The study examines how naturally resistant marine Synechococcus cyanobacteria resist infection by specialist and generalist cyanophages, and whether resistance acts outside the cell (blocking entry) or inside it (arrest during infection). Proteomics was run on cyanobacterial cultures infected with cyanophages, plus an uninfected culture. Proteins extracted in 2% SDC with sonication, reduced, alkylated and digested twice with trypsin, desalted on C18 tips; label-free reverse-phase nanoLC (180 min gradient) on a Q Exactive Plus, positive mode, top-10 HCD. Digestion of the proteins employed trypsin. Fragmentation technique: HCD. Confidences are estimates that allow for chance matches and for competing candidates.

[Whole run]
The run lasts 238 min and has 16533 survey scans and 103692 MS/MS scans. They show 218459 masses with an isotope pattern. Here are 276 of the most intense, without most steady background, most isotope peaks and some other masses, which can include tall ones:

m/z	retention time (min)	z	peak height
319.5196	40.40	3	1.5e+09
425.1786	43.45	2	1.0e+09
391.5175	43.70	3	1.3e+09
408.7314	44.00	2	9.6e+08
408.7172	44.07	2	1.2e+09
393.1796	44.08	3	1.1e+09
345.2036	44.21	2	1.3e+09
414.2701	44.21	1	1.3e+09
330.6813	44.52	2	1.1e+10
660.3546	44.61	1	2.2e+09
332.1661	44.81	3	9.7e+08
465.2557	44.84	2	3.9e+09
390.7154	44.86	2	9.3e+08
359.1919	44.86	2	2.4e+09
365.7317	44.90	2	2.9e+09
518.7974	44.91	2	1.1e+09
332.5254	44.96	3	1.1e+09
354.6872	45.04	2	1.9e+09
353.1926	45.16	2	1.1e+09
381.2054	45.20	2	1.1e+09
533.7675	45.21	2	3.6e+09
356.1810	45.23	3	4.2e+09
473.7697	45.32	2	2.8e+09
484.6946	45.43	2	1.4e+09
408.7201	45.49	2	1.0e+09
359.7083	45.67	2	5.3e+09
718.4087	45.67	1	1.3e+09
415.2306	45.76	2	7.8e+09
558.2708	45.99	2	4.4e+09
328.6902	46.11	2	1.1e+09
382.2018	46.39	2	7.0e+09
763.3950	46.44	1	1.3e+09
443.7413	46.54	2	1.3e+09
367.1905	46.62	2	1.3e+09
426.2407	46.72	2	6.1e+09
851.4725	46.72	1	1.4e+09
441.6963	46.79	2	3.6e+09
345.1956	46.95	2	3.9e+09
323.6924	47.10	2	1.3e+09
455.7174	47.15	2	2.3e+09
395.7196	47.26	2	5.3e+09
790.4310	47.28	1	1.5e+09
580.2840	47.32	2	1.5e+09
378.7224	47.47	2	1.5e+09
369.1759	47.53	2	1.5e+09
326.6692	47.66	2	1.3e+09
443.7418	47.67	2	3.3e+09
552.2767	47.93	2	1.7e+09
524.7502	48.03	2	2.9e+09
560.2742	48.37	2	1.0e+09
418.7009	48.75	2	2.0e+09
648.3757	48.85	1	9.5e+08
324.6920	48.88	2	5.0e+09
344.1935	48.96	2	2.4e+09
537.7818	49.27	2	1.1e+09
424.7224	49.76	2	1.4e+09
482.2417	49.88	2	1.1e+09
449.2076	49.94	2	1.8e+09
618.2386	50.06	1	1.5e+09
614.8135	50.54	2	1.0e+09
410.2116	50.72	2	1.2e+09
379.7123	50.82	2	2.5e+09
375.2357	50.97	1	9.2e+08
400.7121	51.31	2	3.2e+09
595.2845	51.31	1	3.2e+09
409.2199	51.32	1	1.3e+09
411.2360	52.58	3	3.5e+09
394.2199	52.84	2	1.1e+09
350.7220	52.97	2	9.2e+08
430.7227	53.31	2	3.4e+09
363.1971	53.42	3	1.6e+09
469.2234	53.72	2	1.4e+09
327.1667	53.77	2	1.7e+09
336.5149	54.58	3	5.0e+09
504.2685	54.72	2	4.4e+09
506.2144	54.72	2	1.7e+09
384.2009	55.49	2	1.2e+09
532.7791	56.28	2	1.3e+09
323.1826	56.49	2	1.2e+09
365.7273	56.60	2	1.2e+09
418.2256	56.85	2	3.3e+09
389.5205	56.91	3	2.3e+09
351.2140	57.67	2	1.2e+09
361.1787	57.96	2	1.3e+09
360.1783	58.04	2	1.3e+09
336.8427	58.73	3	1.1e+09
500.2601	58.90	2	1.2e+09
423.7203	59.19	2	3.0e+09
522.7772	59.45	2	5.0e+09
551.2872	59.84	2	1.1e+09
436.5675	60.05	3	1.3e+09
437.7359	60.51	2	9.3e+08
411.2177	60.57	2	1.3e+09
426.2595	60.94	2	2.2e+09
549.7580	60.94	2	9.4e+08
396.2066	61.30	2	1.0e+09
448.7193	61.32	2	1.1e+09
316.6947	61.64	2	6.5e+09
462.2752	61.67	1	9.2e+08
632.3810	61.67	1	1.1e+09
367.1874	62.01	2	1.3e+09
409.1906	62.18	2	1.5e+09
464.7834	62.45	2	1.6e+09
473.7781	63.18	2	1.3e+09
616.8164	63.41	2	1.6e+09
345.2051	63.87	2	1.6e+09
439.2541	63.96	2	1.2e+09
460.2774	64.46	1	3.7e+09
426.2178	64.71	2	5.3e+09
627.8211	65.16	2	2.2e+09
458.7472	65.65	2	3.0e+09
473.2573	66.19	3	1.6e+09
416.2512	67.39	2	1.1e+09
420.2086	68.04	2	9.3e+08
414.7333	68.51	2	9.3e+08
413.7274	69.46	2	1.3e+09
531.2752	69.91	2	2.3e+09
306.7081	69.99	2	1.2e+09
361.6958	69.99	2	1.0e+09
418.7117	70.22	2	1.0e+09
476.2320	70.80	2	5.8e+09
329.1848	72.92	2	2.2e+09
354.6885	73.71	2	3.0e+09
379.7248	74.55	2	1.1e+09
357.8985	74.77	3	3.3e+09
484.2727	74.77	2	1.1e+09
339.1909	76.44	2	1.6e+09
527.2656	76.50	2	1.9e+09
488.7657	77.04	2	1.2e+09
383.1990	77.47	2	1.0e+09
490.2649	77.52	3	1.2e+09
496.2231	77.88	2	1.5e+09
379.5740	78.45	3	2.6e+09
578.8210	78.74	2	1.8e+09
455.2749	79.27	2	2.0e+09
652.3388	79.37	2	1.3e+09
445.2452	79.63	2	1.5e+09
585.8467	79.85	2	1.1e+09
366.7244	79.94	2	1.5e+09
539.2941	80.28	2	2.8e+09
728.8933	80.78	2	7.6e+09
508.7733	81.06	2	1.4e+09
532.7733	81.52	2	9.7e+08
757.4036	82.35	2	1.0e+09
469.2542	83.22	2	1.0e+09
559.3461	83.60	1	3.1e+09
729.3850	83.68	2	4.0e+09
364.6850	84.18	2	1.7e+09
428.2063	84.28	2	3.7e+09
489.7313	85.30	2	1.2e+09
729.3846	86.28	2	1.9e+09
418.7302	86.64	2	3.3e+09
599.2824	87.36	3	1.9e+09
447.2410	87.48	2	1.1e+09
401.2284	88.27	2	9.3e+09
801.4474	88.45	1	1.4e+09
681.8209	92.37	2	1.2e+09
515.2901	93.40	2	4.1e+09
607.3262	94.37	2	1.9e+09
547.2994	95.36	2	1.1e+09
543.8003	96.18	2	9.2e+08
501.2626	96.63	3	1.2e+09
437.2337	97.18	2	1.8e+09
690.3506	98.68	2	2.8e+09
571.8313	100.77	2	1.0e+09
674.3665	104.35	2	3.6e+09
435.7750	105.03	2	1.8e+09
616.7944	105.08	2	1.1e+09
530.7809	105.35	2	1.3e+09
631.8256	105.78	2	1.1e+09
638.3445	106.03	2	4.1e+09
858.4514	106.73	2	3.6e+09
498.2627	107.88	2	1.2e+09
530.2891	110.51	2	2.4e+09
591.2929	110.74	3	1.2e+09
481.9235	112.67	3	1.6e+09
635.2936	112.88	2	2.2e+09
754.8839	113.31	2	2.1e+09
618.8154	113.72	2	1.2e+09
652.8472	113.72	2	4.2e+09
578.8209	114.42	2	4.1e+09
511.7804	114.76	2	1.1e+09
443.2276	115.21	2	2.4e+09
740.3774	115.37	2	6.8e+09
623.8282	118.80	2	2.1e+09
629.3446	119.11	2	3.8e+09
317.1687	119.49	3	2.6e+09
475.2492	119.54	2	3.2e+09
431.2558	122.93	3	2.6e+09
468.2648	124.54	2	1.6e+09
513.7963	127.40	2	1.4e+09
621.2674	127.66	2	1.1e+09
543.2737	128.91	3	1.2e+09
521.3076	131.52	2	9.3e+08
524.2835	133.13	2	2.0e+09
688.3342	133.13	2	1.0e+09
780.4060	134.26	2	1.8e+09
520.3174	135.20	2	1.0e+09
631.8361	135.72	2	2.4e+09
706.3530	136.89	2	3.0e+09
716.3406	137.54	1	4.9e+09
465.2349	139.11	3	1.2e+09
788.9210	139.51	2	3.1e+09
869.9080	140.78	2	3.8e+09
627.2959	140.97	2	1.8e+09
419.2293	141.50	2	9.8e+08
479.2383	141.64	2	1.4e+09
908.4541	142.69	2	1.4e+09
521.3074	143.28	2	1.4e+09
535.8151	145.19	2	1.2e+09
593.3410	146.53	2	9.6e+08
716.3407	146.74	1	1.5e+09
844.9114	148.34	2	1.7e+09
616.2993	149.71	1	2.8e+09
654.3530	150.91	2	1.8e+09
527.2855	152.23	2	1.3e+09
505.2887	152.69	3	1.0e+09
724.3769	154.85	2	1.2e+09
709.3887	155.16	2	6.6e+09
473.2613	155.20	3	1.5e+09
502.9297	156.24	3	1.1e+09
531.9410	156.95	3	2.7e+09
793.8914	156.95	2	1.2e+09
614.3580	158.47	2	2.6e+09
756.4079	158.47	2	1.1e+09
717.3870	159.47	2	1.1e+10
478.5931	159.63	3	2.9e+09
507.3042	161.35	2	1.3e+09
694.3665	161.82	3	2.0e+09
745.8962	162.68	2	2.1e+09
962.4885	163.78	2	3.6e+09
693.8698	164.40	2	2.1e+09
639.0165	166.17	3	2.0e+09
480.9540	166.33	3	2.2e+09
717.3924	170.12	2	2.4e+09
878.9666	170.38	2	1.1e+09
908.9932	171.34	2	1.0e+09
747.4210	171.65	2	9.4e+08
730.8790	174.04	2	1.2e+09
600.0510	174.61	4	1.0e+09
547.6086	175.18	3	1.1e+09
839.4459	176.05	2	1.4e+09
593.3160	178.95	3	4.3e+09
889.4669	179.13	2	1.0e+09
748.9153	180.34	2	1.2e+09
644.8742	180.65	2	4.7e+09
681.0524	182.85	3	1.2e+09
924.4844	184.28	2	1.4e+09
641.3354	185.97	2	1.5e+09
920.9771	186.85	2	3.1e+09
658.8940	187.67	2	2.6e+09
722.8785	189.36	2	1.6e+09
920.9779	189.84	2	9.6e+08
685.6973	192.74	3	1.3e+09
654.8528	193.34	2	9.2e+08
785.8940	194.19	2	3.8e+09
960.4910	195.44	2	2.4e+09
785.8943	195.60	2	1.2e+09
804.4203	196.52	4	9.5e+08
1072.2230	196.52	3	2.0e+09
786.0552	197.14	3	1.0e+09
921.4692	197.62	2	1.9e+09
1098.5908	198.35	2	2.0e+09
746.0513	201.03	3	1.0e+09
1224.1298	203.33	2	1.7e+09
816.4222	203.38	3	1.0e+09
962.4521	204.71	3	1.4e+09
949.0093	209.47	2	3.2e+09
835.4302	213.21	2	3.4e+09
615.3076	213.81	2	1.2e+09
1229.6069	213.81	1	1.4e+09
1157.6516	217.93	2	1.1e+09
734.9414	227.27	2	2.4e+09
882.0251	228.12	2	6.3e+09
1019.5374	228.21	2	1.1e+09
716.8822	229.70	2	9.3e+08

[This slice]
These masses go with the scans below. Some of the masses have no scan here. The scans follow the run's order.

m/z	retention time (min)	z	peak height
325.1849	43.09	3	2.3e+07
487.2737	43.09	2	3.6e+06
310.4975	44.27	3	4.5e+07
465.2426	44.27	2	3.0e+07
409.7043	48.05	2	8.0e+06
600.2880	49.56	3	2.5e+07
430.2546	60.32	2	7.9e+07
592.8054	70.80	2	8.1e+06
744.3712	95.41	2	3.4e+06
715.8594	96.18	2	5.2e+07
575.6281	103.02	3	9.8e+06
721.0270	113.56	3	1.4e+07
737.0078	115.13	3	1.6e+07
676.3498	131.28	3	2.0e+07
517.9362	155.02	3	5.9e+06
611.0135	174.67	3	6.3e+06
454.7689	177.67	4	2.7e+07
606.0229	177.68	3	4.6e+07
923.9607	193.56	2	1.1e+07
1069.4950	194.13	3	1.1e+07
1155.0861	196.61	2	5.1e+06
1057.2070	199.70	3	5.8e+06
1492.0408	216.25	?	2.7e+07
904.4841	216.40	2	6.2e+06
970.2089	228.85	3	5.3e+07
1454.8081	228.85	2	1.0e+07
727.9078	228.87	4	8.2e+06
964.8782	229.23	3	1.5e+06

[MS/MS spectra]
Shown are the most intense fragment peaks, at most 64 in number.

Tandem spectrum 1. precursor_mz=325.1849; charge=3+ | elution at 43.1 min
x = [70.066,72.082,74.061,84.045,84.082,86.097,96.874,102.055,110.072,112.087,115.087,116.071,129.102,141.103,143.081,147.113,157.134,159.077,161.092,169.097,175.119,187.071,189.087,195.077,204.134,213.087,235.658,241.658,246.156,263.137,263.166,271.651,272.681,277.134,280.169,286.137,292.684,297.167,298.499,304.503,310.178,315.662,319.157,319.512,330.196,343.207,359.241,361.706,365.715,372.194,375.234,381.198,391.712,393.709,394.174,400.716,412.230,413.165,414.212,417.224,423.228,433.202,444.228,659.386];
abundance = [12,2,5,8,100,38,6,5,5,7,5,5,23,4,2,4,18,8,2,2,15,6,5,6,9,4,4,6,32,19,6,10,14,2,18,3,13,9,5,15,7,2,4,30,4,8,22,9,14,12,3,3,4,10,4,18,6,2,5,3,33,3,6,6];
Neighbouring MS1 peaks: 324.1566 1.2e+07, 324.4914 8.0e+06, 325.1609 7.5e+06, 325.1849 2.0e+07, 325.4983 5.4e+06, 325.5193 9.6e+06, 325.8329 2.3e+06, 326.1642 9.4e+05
Peak assignments:
y1	175.119
y2	246.156
y3	359.241
y4^2	272.681
y5	659.386
y5^2	330.196
y6^2	365.715
y7^2	423.228
b4-NH3	413.165
precursor-NH3^3	319.512
imm. K-NH3	84.082
imm. L/I	86.097
imm. R-NH3	112.087
Peptide: KDADK[+57.0215]IAR [good, 90%]

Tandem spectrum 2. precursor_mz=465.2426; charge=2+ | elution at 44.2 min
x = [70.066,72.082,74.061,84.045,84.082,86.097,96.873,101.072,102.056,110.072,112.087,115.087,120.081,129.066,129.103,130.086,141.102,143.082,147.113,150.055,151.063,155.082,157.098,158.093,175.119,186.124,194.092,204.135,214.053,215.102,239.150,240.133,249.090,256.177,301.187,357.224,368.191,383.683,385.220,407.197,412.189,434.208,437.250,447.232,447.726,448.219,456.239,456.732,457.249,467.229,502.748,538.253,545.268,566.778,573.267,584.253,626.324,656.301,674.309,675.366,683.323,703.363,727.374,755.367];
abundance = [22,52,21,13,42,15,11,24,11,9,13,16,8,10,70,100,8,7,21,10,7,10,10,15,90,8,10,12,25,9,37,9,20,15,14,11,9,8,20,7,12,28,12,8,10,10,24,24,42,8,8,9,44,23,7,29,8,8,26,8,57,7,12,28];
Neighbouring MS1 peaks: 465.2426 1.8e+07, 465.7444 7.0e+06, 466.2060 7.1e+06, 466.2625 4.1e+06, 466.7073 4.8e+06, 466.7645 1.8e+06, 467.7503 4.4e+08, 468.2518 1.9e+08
Peak assignments:
y1	175.119
y4	448.219
y5	545.268
y6	674.309
b2	256.177
b3	385.220
b6	626.324
b7	755.367
y1-NH3	158.093
y6-H2O	656.301
y7-NH3^2	407.197
b2-NH3	239.150
b3-NH3	368.191
a3	357.224
a7	727.374
precursor-H2O^2	456.239
precursor-NH3^2	456.732
imm. P	70.066
imm. V	72.082
imm. E-H2O	84.045
imm. E	102.056
imm. R-NH3	112.087
Peptide: VREPGSER [firm, 99%]

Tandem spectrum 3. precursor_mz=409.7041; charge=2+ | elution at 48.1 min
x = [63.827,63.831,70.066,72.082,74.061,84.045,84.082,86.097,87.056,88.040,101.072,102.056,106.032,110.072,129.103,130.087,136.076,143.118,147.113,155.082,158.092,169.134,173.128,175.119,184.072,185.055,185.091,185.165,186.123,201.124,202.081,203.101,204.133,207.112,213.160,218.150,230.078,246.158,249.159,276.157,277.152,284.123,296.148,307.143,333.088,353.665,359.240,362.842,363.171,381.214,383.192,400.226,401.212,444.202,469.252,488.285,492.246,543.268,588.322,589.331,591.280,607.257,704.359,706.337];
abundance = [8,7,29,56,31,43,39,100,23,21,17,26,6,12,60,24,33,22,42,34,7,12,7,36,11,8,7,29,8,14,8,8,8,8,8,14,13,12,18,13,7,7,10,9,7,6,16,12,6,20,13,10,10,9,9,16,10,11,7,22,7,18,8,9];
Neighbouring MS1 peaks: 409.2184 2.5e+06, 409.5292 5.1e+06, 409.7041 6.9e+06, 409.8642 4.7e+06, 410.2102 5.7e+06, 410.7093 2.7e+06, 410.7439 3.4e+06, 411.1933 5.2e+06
Peak assignments:
y1	175.119
y2	246.158
y3	359.240
y4	488.285
y5	589.331
y6	704.359
b2	230.078
y1-NH3	158.092
a1	87.056
a2	202.081
imm. T	74.061
imm. E-H2O	84.045
imm. L/I	86.097
imm. D	88.040
imm. E	102.056
Peptide: NDTEIAR [firm, 99%]

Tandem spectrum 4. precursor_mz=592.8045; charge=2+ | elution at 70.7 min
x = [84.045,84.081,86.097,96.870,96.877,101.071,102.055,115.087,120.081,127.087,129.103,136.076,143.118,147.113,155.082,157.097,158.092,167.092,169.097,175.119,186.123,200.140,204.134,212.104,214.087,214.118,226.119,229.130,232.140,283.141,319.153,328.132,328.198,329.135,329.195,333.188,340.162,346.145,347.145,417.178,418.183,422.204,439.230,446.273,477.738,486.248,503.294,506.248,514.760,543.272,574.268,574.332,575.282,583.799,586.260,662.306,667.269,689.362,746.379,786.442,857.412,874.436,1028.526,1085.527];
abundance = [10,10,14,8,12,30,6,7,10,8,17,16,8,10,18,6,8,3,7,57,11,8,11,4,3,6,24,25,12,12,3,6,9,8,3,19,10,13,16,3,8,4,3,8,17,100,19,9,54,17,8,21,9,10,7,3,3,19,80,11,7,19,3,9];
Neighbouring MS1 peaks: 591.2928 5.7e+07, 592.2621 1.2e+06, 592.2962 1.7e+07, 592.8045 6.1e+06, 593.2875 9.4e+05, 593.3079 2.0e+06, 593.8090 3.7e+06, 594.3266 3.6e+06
Peak assignments:
y1	175.119
y2	232.140
y3	333.188
y4	446.273
y5	503.294
y6	574.332
y7	689.362
y8	746.379
y9	874.436
y10^2	486.248
y11^2	514.760
y12	1085.527
y12^2	543.272
b2	157.097
b3	214.118
b5	439.230
y1-NH3	158.092
y9-NH3	857.412
y10-NH3^2	477.738
y11-NH3^2	506.248
b5-NH3	422.204
a2	129.103
a3	186.123
precursor-H2O^2	583.799
int. GP-CO	127.087
int. GP	155.082
int. GGP	212.104
int. PQ	226.119
int. GPQ	283.141
int. GGPQ	340.162
imm. Q-NH3	84.045
imm. L/I	86.097
imm. Q	101.071
Peptide: VGGPQGDAGLTGR [firm, 99%]

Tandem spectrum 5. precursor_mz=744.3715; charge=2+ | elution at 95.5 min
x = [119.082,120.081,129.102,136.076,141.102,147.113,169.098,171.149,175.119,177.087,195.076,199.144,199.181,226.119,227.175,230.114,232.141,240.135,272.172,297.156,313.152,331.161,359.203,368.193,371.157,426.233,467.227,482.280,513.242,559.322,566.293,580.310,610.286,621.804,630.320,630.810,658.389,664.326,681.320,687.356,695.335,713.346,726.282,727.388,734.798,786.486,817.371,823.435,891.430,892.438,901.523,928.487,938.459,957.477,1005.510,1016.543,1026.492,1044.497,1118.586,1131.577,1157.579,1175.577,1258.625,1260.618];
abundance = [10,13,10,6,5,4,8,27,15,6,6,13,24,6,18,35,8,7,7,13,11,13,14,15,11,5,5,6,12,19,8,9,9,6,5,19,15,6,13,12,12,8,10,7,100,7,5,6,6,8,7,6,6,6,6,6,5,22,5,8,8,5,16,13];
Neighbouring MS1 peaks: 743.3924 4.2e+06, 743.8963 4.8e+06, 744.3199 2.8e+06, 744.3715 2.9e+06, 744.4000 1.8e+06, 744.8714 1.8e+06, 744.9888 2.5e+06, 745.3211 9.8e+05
Peak assignments:
y5	513.242
y9	957.477
y10	1044.497
y11	1157.579
y12	1258.625
b2	230.114
b3	331.161
y10-H2O	1026.492
b3-H2O	313.152
b4-H2O	426.233
Peptide: TQTISTETIH[+57.0215]ATAG [speculative, 35%]; alternatively something unlisted [fair, 65%]

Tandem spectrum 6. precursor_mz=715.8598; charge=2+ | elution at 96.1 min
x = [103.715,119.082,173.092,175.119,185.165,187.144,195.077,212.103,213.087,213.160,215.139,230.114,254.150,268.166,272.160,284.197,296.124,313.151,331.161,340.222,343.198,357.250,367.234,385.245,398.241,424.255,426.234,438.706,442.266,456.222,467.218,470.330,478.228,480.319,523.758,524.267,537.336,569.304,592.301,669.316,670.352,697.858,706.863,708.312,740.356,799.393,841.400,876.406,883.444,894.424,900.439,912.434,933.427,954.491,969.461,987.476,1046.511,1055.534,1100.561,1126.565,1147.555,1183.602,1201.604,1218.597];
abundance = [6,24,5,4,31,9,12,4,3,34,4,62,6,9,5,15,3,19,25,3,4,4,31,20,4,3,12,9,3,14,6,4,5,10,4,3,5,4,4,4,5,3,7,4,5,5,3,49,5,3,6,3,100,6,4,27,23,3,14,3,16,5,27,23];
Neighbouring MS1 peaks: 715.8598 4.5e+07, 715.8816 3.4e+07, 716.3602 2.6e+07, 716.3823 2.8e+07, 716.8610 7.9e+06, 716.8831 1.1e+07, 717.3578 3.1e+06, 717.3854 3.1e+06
Peak assignments:
y5	456.222
y6	569.304
y7	670.352
y8	799.393
y9	900.439
y10	987.476
y11	1100.561
y12	1201.604
b2	230.114
b3	331.161
b11	1183.602
b11^2	592.301
y10-H2O	969.461
b2-H2O	212.103
b2-NH3	213.087
b3-H2O	313.151
b4-H2O	426.234
precursor-H2O^2	706.863
int. QTI	343.198
Peptide: TQTISTETIHATAG [firm, 99%]
Probable co-eluting peptide: IVATIGPATESSER [z=2] - y1 175.119, b2 213.160, b3 284.197, b4 385.245, y4 478.228, y6 708.312, y8 876.406, y9 933.427, y10 1046.511, y11 1147.555, y12 1218.597

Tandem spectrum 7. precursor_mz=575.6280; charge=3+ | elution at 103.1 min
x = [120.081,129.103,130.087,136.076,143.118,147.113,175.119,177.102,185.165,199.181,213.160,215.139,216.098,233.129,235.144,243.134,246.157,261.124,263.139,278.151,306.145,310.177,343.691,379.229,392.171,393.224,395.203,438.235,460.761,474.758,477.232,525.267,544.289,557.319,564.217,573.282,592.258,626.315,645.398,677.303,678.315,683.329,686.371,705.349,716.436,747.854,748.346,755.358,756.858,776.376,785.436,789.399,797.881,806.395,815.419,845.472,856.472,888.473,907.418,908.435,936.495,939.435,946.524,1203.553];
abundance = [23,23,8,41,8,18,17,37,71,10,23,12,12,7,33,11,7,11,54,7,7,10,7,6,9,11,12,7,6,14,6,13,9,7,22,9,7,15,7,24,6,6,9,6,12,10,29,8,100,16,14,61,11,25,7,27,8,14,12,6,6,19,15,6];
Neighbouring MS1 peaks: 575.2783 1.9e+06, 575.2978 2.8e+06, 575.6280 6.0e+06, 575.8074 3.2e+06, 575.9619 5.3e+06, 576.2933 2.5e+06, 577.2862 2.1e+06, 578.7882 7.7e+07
Peak assignments:
y1	147.113
y2	310.177
y4	438.235
y5	525.267
y5^2	263.139
y6	626.315
y7	755.358
y13^2	683.329
y14^2	756.858
y15^2	806.395
b2	213.160
b7	785.436
b7^2	393.224
b8	856.472
y1-H2O	129.103
y1-NH3	130.087
y14-H2O^2	747.854
y14-NH3^2	748.346
y15-NH3^2	797.881
a2	185.165
int. SGA	216.098
imm. F	120.081
imm. Y	136.076
Peptide: LVFRPGDANETSGAYK [firm, 99%]

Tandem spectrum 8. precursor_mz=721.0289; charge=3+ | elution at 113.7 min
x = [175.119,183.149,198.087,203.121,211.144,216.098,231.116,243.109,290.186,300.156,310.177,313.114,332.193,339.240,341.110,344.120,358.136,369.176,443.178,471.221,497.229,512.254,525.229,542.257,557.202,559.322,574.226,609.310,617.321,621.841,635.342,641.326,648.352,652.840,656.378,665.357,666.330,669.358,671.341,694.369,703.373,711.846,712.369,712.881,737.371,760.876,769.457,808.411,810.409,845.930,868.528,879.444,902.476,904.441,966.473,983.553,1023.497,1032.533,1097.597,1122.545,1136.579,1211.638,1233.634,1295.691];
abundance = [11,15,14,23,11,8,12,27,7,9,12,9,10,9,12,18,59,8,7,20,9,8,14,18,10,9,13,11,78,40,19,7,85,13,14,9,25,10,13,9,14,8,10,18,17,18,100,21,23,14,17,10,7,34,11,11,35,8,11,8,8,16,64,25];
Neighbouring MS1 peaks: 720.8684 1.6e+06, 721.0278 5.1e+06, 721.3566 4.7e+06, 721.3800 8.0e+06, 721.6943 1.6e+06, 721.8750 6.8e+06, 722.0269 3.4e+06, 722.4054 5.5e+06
Peak assignments:
y1	175.119
y4	512.254
y5	609.310
y6	666.330
y7	737.371
y8	808.411
y9	879.444
y10	966.473
y11	1023.497
y12	1136.579
y13	1233.634
y13^2	617.321
y14^2	652.840
y16^2	760.876
y17^2	810.409
y18^2	845.930
y19^2	902.476
b2	243.109
b3	358.136
b4	471.221
b5	542.257
b6	641.326
b3-NH3	341.110
b5-NH3	525.229
int. PI-CO	183.149
int. GSA-H2O	198.087
int. PI	211.144
int. GSA	216.098
int. DLA	300.156
Peptide: [+57.0215]-GQDLAVDTAPIGSAAAGPHAER [fair, 70%]; alternatively something unlisted [speculative, 30%]

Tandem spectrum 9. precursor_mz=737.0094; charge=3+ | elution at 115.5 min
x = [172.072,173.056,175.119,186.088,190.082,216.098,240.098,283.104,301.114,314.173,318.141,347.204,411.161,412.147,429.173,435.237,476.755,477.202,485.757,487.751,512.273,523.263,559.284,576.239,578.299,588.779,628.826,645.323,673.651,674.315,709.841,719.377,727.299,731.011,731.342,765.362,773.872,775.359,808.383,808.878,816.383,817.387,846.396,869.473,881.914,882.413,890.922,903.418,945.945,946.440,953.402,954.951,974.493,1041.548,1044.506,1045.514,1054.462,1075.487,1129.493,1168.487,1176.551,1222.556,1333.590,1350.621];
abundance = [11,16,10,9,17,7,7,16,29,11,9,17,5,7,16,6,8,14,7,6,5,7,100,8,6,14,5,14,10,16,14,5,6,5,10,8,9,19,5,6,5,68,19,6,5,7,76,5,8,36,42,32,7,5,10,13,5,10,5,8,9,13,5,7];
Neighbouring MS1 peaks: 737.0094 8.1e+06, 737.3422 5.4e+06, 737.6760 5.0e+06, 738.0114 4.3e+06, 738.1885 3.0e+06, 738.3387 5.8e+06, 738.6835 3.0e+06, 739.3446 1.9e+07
Peak assignments:
y1	175.119
y3	347.204
y5	559.284
y6	674.315
y7	775.359
y8	846.396
y9	974.493
y9^2	487.751
y11	1176.551
y11^2	588.779
y12^2	645.323
y13^2	709.841
y14^2	773.872
y15^2	817.387
y16^2	890.922
y17^2	954.951
b2	173.056
b3	301.114
b4	429.173
b5	576.239
y14-NH3^2	765.362
y15-H2O^2	808.383
y15-NH3^2	808.878
y16-H2O^2	881.914
y16-NH3^2	882.413
y17-H2O^2	945.945
y17-NH3^2	946.440
b3-H2O	283.104
b4-H2O	411.161
b4-NH3	412.147
int. GQ	186.088
int. SQ	216.098
Peptide: DGQQFSQELSDKATDPDTAR [firm, 99%]

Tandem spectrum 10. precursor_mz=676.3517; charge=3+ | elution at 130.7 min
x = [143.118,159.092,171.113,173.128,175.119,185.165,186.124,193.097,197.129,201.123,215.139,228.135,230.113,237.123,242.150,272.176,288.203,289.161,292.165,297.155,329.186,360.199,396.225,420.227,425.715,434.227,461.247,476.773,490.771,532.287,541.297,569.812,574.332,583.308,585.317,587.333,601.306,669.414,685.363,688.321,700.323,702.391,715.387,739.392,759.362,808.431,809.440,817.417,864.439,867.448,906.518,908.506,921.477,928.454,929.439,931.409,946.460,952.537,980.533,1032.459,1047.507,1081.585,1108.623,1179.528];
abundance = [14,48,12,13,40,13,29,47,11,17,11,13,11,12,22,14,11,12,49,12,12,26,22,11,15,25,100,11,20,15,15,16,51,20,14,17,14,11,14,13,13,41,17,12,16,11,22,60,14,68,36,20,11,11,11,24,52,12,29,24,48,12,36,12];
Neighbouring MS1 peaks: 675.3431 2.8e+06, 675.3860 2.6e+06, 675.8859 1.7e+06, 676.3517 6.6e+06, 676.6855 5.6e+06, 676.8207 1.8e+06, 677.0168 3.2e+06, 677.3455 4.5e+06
Peak assignments:
y1	175.119
y2	289.161
y3	360.199
y4	461.247
y5	574.332
y6	702.391
y7	817.417
y8	946.460
y9	1047.507
y15^2	864.439
b4	585.317
b6	739.392
b7	867.448
b7^2	434.227
b8	980.533
b8^2	490.771
b9	1081.585
b9^2	541.297
y6-NH3	685.363
y8-H2O	928.454
y8-NH3	929.439
b7-NH3^2	425.715
b9-H2O^2	532.287
a2	272.176
a8	952.537
int. LT-H2O	197.129
int. LT	215.139
int. QL	242.150
int. PGQL	396.225
imm. W	159.092
Peptide: WLREPGQLTEDQITANR [firm, 99%]

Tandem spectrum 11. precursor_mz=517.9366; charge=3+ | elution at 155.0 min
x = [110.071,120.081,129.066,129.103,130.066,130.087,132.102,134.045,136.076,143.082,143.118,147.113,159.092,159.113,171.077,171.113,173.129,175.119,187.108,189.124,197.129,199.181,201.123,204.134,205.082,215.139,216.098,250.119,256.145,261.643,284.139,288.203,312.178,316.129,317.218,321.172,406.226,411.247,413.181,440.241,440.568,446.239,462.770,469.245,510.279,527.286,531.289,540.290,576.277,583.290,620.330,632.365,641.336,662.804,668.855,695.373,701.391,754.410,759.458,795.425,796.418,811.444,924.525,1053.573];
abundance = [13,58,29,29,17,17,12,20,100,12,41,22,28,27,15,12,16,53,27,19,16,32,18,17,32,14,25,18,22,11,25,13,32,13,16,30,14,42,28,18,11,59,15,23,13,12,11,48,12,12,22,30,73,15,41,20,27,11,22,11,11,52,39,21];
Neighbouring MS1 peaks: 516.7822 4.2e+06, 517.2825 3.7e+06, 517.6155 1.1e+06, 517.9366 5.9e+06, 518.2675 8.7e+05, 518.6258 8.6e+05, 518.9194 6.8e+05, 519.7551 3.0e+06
Peak assignments:
y1	175.119
y2	312.178
y3	411.247
y4	540.290
y5	641.336
y5^2	321.172
y7	811.444
y7^2	406.226
y8	924.525
y8^2	462.770
y9	1053.573
y9^2	527.286
y10^2	620.330
y11^2	668.855
y11^3	446.239
b2	129.066
b3	216.098
y4-H2O^2	261.643
int. PWE	413.181
int. PWELG	583.290
imm. H	110.071
imm. W	159.092
Peptide: AGSPWELGLTEVHR [firm, 99%]

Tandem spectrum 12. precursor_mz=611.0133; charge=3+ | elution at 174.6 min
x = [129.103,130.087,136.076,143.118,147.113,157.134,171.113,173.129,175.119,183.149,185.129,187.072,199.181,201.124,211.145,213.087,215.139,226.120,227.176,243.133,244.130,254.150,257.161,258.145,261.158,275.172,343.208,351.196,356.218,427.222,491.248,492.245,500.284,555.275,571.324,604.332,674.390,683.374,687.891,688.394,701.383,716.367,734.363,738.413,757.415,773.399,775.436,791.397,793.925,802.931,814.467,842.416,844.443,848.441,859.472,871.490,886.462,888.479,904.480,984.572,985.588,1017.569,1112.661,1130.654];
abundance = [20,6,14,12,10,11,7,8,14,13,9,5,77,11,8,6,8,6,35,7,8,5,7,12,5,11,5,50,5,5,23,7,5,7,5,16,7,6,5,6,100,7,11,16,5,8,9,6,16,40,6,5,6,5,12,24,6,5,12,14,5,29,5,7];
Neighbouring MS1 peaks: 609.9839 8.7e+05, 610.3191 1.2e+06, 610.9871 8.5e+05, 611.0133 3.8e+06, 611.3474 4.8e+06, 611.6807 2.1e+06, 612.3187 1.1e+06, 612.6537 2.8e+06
Peak assignments:
y1	147.113
y2	275.172
y4	491.248
y6	701.383
y6^2	351.196
y7	814.467
y8	871.490
y9	984.572
y10	1112.661
y12^2	687.891
y13^2	738.413
y14^2	802.931
y15^2	859.472
b2	227.176
b3	356.218
b5	604.332
b9	1017.569
b10	1130.654
y1-H2O	129.103
y1-NH3	130.087
y2-H2O	257.161
y2-NH3	258.145
y6-H2O	683.374
y14-H2O^2	793.925
b9-H2O^2	500.284
a2	199.181
int. LG-CO	143.118
int. LG	171.113
int. LS-CO	173.129
int. IP-CO	183.149
int. LS	201.124
int. IP	211.145
int. LE-CO	215.139
int. LE	243.133
int. DK	244.130
int. PLSE	427.222
int. TFDK	492.245
int. PLSEQ	555.275
y12^2 iso1	688.394
Peptide: LLETFDKLGIPLSEQK [firm, 99%]

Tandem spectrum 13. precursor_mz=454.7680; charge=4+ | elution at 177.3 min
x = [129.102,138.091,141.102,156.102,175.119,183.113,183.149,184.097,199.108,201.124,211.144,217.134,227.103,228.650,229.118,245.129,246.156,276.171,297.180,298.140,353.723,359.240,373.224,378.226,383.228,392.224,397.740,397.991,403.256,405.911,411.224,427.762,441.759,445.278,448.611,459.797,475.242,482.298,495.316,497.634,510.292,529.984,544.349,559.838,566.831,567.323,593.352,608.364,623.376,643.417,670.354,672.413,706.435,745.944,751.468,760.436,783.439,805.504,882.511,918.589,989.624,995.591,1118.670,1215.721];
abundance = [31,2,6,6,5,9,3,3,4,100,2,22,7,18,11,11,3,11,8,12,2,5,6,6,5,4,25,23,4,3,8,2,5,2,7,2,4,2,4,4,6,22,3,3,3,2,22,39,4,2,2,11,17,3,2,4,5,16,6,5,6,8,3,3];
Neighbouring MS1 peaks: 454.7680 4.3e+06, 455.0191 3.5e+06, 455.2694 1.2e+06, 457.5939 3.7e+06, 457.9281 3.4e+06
Peak assignments:
y1	175.119
y2	246.156
y3	359.240
y4^2	228.650
y5	593.352
y5^2	297.180
y6	706.435
y6^2	353.723
y7	805.504
y7^2	403.256
y8	918.589
y8^2	459.797
y9	989.624
y9^2	495.316
y10	1118.670
y10^2	559.838
y11	1215.721
y11^2	608.364
y11^3	405.911
y12^2	672.413
y12^3	448.611
y13^2	745.944
y13^3	497.634
y14^3	529.984
y14^4	397.740
b2	229.118
a2	201.124
int. LP-CO	183.149
int. PE-CO	199.108
int. LP	211.144
int. PF-CO	217.134
int. PE	227.103
int. PF	245.129
int. FK	276.171
int. PEA	298.140
int. PFK	373.224
int. PEAI	411.224
int. PEAIV	510.292
int. PEAIVL	623.376
int. PFKPEA	670.354
y14^4 iso1	397.991
Peptide: DLPFKPEAIVLHPLAR [firm, 99%]

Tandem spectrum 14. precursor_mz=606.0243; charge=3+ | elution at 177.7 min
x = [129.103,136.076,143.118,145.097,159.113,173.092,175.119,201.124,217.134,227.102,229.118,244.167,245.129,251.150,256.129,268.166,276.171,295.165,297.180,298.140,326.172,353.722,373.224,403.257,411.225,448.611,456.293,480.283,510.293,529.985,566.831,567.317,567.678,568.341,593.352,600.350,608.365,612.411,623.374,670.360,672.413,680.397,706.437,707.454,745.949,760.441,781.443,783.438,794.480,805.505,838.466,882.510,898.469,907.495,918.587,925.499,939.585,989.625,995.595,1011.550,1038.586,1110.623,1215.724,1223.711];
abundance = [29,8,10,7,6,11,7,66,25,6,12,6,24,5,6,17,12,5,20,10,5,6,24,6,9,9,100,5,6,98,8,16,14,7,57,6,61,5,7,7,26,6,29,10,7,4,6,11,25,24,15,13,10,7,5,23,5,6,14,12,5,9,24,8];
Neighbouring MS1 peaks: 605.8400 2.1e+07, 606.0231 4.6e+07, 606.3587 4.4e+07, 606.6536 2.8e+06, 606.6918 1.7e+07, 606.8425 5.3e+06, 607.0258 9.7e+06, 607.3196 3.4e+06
The same neutral mass as scan 13, in a different charge state and at about the same time. Recurring here: that scan's y7^2, y8, y9, y11, y11^2, y12^2, y13^2 and y14^3.
Peak assignments:
y1	175.119
y4	456.293
y5	593.352
y5^2	297.180
y6	706.437
y6^2	353.722
y7	805.505
y7^2	403.257
y8	918.587
y9	989.625
y11	1215.724
y11^2	608.365
y12^2	672.413
y13^2	745.949
y14^2	794.480
y14^3	529.985
y15^3	567.678
b2	229.118
b3	326.172
b8	898.469
b9	1011.550
b10	1110.623
b11	1223.711
a2	201.124
precursor-NH3^3	600.350
int. PF-CO	217.134
int. PE	227.102
int. PF	245.129
int. LH	251.150
int. FK	276.171
int. PEA	298.140
int. PFK	373.224
int. PEAI	411.225
int. PEAIV	510.293
int. PEAIVL	623.374
int. PFKPEA	670.360
Peptide: DLPFKPEAIVLHPLAR [firm, 99%]

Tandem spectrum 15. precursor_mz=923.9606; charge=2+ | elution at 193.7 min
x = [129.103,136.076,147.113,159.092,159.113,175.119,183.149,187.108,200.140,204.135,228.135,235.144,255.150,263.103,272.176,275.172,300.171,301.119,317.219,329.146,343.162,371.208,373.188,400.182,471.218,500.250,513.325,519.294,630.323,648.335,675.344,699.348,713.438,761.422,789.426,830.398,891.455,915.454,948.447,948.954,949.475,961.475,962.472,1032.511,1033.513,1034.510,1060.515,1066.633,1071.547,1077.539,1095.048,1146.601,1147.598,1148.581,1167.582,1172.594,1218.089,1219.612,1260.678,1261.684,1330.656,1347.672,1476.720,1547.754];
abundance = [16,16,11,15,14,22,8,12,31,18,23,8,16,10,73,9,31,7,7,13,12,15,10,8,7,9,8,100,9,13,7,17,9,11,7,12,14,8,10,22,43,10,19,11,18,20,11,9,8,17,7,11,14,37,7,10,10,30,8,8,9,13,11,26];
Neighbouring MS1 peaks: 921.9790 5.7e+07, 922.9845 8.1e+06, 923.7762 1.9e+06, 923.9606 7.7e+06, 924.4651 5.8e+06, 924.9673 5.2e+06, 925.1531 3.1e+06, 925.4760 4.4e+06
Peak assignments:
y1	147.113
y2	275.172
y4	519.294
y5	648.335
y6	761.422
y8	949.475
y9	1077.539
y10	1148.581
y11	1219.612
y12	1347.672
y13	1476.720
y14	1547.754
b2	300.171
b3	371.208
b4	500.250
b6	699.348
y1-H2O	129.103
y5-H2O	630.323
y9-NH3	1060.515
y12-NH3	1330.656
a2	272.176
precursor-NH3^2	915.454
int. AEQ	329.146
int. PFQ	373.188
int. AEQA	400.182
imm. W	159.092
Peptide: WIAEQAAQGMLEPFQK [firm, 99%]

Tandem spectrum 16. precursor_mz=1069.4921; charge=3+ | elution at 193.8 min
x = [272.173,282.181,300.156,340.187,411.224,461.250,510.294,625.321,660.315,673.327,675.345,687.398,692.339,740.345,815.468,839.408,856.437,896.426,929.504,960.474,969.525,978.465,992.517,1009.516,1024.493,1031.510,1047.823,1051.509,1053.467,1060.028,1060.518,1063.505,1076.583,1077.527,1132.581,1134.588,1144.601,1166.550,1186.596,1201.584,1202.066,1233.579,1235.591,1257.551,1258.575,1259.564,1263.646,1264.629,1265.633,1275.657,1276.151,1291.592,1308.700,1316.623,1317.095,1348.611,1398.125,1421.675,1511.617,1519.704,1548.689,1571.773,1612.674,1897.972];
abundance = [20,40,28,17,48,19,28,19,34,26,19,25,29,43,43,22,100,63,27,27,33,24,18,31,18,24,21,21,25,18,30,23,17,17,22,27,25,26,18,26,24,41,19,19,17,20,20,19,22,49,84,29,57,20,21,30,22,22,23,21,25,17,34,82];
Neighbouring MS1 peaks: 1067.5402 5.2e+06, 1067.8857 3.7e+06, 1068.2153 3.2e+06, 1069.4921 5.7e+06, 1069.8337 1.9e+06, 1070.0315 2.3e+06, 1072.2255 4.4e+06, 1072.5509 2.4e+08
Peak assignments: -
Peptide: no confident match

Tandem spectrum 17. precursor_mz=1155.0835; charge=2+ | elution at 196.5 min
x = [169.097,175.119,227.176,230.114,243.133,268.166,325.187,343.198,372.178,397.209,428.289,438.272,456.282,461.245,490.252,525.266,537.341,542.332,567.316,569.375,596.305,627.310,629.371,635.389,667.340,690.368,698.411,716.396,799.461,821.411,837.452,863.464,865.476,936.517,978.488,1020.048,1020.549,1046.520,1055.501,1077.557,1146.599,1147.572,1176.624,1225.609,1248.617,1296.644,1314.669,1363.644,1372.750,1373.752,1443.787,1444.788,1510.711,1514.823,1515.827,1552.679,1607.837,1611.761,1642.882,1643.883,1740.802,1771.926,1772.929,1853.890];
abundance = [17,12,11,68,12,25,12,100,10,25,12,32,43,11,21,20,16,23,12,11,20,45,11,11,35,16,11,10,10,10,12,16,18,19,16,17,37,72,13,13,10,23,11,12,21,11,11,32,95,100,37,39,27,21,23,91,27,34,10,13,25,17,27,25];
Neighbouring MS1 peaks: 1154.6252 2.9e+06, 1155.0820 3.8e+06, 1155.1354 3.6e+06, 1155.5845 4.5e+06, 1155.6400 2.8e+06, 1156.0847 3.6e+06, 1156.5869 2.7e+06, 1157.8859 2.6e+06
Peak assignments:
y4	490.252
y6	690.368
y7	821.411
y9	1046.520
y10	1147.572
y11	1248.617
y12	1363.644
y13	1510.711
y14	1611.761
y15	1740.802
y16	1853.890
b2	230.114
b3	343.198
b4	456.282
b6	698.411
b7	799.461
b3-H2O	325.187
b4-H2O	438.272
a4	428.289
Peptide: TQLILETFDTTPQMTVDVEK [firm, 99%]

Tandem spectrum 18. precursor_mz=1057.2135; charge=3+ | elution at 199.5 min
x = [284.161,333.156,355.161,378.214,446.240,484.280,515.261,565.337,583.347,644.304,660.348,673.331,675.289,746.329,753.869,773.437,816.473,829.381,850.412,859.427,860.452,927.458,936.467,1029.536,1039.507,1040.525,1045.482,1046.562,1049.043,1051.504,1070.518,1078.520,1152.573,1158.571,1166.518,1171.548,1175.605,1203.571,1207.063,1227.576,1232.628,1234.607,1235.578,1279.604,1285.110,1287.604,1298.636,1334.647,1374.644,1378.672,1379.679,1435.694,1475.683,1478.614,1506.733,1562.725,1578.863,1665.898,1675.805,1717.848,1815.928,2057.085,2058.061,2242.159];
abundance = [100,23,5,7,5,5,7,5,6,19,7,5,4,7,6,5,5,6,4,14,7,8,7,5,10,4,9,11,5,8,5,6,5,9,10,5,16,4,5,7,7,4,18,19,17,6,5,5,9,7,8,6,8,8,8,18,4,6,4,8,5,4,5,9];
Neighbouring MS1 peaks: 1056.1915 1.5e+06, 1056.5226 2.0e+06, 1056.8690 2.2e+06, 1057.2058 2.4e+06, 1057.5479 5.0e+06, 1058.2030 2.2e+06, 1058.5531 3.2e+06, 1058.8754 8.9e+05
Peak assignments:
y3	284.161
y9	927.458
b5	660.348
b6	773.437
b9	1046.562
b10	1175.605
b11	1232.628
b17	1815.928
b19	2057.085
b21	2242.159
b6-H2O^2	378.214
b9-NH3	1029.536
b10-NH3	1158.571
b16-NH3^2	850.412
b20-NH3^2	1049.043
int. QEP	355.161
int. PAAFQ	515.261
int. PAAFQE	644.304
Peptide: RQFLDLSSVEGPTGQTVQLGQPAAFQEPPA as its M+1 isotope [fair, 75%]; alternatively RQFLDLSSVEGPTGQ[+0.9840]TVQLGQPAAFQEPPA [speculative, 10%]
A deamidated peptide is hard to tell from a heavier isotope of the unmodified one.

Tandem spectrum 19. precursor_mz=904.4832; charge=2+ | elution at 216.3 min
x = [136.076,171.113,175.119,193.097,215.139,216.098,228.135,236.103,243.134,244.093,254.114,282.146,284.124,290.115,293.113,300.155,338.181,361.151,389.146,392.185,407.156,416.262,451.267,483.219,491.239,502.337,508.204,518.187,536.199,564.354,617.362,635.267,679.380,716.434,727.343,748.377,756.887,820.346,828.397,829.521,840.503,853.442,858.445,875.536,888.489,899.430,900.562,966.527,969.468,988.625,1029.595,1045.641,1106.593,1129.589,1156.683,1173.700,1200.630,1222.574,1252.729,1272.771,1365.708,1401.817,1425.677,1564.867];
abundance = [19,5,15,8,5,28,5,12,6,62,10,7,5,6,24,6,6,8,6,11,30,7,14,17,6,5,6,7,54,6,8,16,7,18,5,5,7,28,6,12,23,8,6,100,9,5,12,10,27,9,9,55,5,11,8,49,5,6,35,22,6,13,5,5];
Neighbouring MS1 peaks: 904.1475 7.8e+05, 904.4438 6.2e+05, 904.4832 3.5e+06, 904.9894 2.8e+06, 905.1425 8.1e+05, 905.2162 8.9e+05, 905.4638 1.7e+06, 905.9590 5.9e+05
Peak assignments:
y1	175.119
y2	338.181
y3	451.267
y4	564.354
y7	875.536
y8	988.625
y9	1045.641
y10	1173.700
y11	1272.771
y12	1401.817
y13	1564.867
b2	244.093
b3	407.156
b4	536.199
b5	635.267
b7	820.346
y10-NH3	1156.683
b3-H2O	389.146
b4-H2O	518.187
a2	216.098
a4	508.204
int. GI	171.113
int. TL	215.139
int. VQ	228.135
int. YE	293.113
int. YEV	392.185
imm. Y	136.076
Peptide: [+57.0215]-DAYEVQGIPTLILYR [fair, 65%]; alternatively D[+57.0215]AYEVQGIPTLILYR [speculative, 10%]; alternatively something unlisted [speculative, 25%]
These differ only in where the modification sits.

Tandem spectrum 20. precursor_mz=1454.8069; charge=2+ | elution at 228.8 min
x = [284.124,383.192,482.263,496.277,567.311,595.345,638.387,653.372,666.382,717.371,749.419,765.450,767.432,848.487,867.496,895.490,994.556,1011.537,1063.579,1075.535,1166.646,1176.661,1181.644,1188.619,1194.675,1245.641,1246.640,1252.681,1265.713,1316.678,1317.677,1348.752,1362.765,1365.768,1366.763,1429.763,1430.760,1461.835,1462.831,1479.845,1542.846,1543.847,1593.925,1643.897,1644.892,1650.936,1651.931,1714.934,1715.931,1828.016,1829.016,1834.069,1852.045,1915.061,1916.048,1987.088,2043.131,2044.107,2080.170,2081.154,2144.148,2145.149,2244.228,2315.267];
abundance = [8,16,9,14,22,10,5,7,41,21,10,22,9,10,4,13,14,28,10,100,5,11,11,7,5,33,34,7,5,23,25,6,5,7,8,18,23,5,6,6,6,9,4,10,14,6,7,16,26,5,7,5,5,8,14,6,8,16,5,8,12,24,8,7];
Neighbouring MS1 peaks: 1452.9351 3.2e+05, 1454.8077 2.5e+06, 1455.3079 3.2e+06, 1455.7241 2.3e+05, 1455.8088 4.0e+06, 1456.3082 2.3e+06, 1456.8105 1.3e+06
Peak assignments:
y7	717.371
y10	1075.535
y11	1188.619
y12	1245.641
y13	1316.678
y14	1429.763
y15	1542.846
y16	1643.897
y17	1714.934
y18	1828.016
y19	1915.061
y22	2144.148
b4	383.192
b5	482.263
b6	595.345
b7	666.382
b8	765.450
b11	994.556
b13	1194.675
b14	1265.713
b15	1366.763
b16	1479.845
b20	1834.069
y7-CH4SO	653.372
y10-CH4SO	1011.537
y12-CH4SO	1181.644
y13-CH4SO	1252.681
y14-CH4SO	1365.768
y17-CH4SO	1650.936
b9-H2O	848.487
b12-H2O	1063.579
b13-H2O	1176.661
b15-H2O	1348.752
b16-H2O	1461.835
a7	638.387
int. PAD	284.124
int. PADVL	496.277
int. PADVLA	567.311
y12 iso1	1246.640
y13 iso1	1317.677
y14 iso1	1430.760
b16-H2O iso1	1462.831
y15 iso1	1543.847
y16 iso1	1644.892
y17-CH4SO iso1	1651.931
y17 iso1	1715.931
y18 iso1	1829.016
y19 iso1	1916.048
y22 iso1	2145.149
Peptide: VPADVLAVTGASIATLLAGIPFNGPM[+15.9949]AAVR [good, 95%]

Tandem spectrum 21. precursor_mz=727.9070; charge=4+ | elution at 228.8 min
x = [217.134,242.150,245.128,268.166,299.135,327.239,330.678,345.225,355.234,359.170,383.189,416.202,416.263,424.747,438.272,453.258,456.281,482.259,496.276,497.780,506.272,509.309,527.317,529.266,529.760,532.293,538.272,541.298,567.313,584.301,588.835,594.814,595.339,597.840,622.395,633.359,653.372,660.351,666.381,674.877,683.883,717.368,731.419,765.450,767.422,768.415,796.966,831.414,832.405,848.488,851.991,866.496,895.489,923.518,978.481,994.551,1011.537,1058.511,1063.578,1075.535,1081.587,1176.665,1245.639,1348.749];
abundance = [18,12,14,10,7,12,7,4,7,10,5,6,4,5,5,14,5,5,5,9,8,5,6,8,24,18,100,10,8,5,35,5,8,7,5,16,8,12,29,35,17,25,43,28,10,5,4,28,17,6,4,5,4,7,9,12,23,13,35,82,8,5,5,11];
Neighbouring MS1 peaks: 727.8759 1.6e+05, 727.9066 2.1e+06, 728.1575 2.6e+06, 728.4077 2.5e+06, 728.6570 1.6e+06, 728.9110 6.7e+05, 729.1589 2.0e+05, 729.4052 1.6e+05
Same neutral mass as scan 20, at another charge and at about the same time. Recurring here: scan 20's b5, b6, b7, b8, b11, y7, y10 and y12.
Peak assignments:
y3	345.225
y4	416.263
y6	660.351
y6^2	330.678
y7	717.368
y8	831.414
y9	978.481
y10	1075.535
y10^2	538.272
y11^2	594.814
y12	1245.639
b3	268.166
b4	383.189
b5	482.259
b6	595.339
b7	666.381
b8	765.450
b9	866.496
b10	923.518
b11	994.551
b12	1081.587
y7-CH4SO	653.372
y10-CH4SO	1011.537
y10-NH3	1058.511
y10-CH4SO^2	506.272
y10-NH3^2	529.760
b9-H2O	848.488
b12-H2O	1063.578
b13-H2O	1176.665
b15-H2O	1348.749
int. PF-CO	217.134
int. LAG	242.150
int. PF	245.128
int. LLAG	355.234
int. PFN	359.170
int. PADVL	496.276
int. PADVLA	567.313
Peptide: VPADVLAVTGASIATLLAGIPFNGPM[+15.9949]AAVR [good, 90%]; alternatively PVADVLAVTGASIATLLAGIPFNGPM[+15.9949]AAVR [speculative, 5%]
The order of two neighbouring residues is in doubt.

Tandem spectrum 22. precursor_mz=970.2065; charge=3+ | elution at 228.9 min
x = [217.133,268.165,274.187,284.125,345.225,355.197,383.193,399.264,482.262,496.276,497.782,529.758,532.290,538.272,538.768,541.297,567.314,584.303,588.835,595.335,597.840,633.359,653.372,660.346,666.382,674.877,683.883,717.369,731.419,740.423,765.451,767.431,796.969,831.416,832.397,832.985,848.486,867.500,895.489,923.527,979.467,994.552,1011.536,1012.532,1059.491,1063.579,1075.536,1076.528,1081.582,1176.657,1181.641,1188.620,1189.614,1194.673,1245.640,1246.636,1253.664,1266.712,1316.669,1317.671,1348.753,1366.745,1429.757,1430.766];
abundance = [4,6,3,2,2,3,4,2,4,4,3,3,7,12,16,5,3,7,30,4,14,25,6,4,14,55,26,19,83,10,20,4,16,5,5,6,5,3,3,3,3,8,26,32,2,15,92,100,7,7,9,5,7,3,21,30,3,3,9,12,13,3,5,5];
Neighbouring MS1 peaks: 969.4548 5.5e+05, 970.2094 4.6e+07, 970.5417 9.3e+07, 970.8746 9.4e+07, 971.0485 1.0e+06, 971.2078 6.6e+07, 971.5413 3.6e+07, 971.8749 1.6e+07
The same neutral mass as scan 21, at another charge and at about the same time. The peaks in common include that scan's b12, y3, y6, y7, y8, y10, y10^2 and y12.
Peak assignments:
y2	274.187
y3	345.225
y6	660.346
y7	717.369
y8	831.416
y10	1075.536
y10^2	538.272
y11	1188.620
y12	1245.640
y13	1316.669
y14	1429.757
b3	268.165
b4	383.193
b5	482.262
b6	595.335
b7	666.382
b8	765.451
b10	923.527
b11	994.552
b12	1081.582
b13	1194.673
b15	1366.745
y7-CH4SO	653.372
y10-CH4SO	1011.536
y10-NH3^2	529.758
y12-CH4SO	1181.641
b9-H2O	848.486
b12-H2O	1063.579
b13-H2O	1176.657
b15-H2O	1348.753
a4	355.197
int. PAD	284.125
int. PADVL	496.276
int. PADVLA	567.314
y10-CH4SO iso1	1012.532
y11 iso1	1189.614
y12 iso1	1246.636
y13 iso1	1317.671
y14 iso1	1430.766
Peptide: VPADVLAVTGASIATLLAGIPFNGPM[+15.9949]AAVR [good, 85%]; alternatively PVADVLAVTGASIATLLAGIPFNGPM[+15.9949]AAVR [speculative, 10%]
The order of two neighbouring residues is in doubt.

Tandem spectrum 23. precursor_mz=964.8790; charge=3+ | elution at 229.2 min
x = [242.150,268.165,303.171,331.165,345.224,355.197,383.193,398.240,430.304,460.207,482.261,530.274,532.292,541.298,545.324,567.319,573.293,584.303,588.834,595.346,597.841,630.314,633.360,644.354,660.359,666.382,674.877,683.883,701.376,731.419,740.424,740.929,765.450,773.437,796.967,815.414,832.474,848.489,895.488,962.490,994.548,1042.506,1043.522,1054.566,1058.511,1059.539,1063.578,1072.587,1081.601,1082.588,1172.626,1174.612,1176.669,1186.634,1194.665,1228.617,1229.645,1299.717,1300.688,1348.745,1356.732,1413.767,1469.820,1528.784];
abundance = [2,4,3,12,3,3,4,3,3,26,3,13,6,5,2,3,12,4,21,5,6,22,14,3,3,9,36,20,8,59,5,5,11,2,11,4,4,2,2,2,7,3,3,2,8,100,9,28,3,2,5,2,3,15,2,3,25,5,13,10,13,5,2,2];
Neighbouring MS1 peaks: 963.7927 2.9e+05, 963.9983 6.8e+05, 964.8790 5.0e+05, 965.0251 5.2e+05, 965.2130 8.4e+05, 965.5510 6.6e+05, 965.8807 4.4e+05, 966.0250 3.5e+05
Relative to scan 22, the neutral mass is about 15.98 Da lighter. Recurring here: scan 22's b4, b5, b6, b7, b8, b11, b13 and y3. Moved by the same mass, divided by the ion's charge: that scan's y6 to 644.354, y7 to 701.376, y10 to 1059.539, y10^2 to 530.274, y11 to 1172.626.
Peak assignments:
y3	345.224
y6	644.354
y7	701.376
y8	815.414
y9	962.490
y10	1059.539
y10^2	530.274
y11	1172.626
y12	1229.645
y13	1300.688
y14	1413.767
y28^2	1348.745
b3	268.165
b4	383.193
b5	482.261
b6	595.346
b7	666.382
b8	765.450
b11	994.548
b13	1194.665
y10-NH3	1042.506
b9-H2O	848.489
b12-H2O	1063.578
b13-H2O	1176.669
a4	355.197
int. LAG	242.150
Peptide: VPADVLAVTGASIATLLAGIPFNGPMAAVR [good, 90%]

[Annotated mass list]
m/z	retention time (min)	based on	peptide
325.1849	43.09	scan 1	KDADK[+57.0215]IAR
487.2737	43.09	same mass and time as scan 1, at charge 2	KDADK[+57.0215]IAR
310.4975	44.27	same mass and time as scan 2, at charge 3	VREPGSER
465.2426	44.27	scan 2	VREPGSER
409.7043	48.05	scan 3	NDTEIAR
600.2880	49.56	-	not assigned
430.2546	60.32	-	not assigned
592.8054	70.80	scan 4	VGGPQGDAGLTGR
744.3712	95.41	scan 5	TQTISTETIH[+57.0215]ATAG (only a guess)
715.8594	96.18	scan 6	TQTISTETIHATAG
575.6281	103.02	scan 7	LVFRPGDANETSGAYK
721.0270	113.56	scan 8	[+57.0215]-GQDLAVDTAPIGSAAAGPHAER (uncertain)
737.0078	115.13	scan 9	DGQQFSQELSDKATDPDTAR
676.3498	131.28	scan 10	WLREPGQLTEDQITANR
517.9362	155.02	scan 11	AGSPWELGLTEVHR
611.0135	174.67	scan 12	LLETFDKLGIPLSEQK
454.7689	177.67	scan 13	DLPFKPEAIVLHPLAR
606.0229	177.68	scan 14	DLPFKPEAIVLHPLAR
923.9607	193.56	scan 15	WIAEQAAQGMLEPFQK
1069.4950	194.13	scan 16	not assigned
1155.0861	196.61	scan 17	TQLILETFDTTPQMTVDVEK
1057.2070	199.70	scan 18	RQFLDLSSVEGPTGQTVQLGQPAAFQEPPA as its M+1 isotope (uncertain)
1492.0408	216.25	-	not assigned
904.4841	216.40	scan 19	[+57.0215]-DAYEVQGIPTLILYR (uncertain)
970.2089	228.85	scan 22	VPADVLAVTGASIATLLAGIPFNGPM[+15.9949]AAVR
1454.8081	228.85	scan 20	VPADVLAVTGASIATLLAGIPFNGPM[+15.9949]AAVR
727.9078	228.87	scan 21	VPADVLAVTGASIATLLAGIPFNGPM[+15.9949]AAVR
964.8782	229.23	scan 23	VPADVLAVTGASIATLLAGIPFNGPMAAVR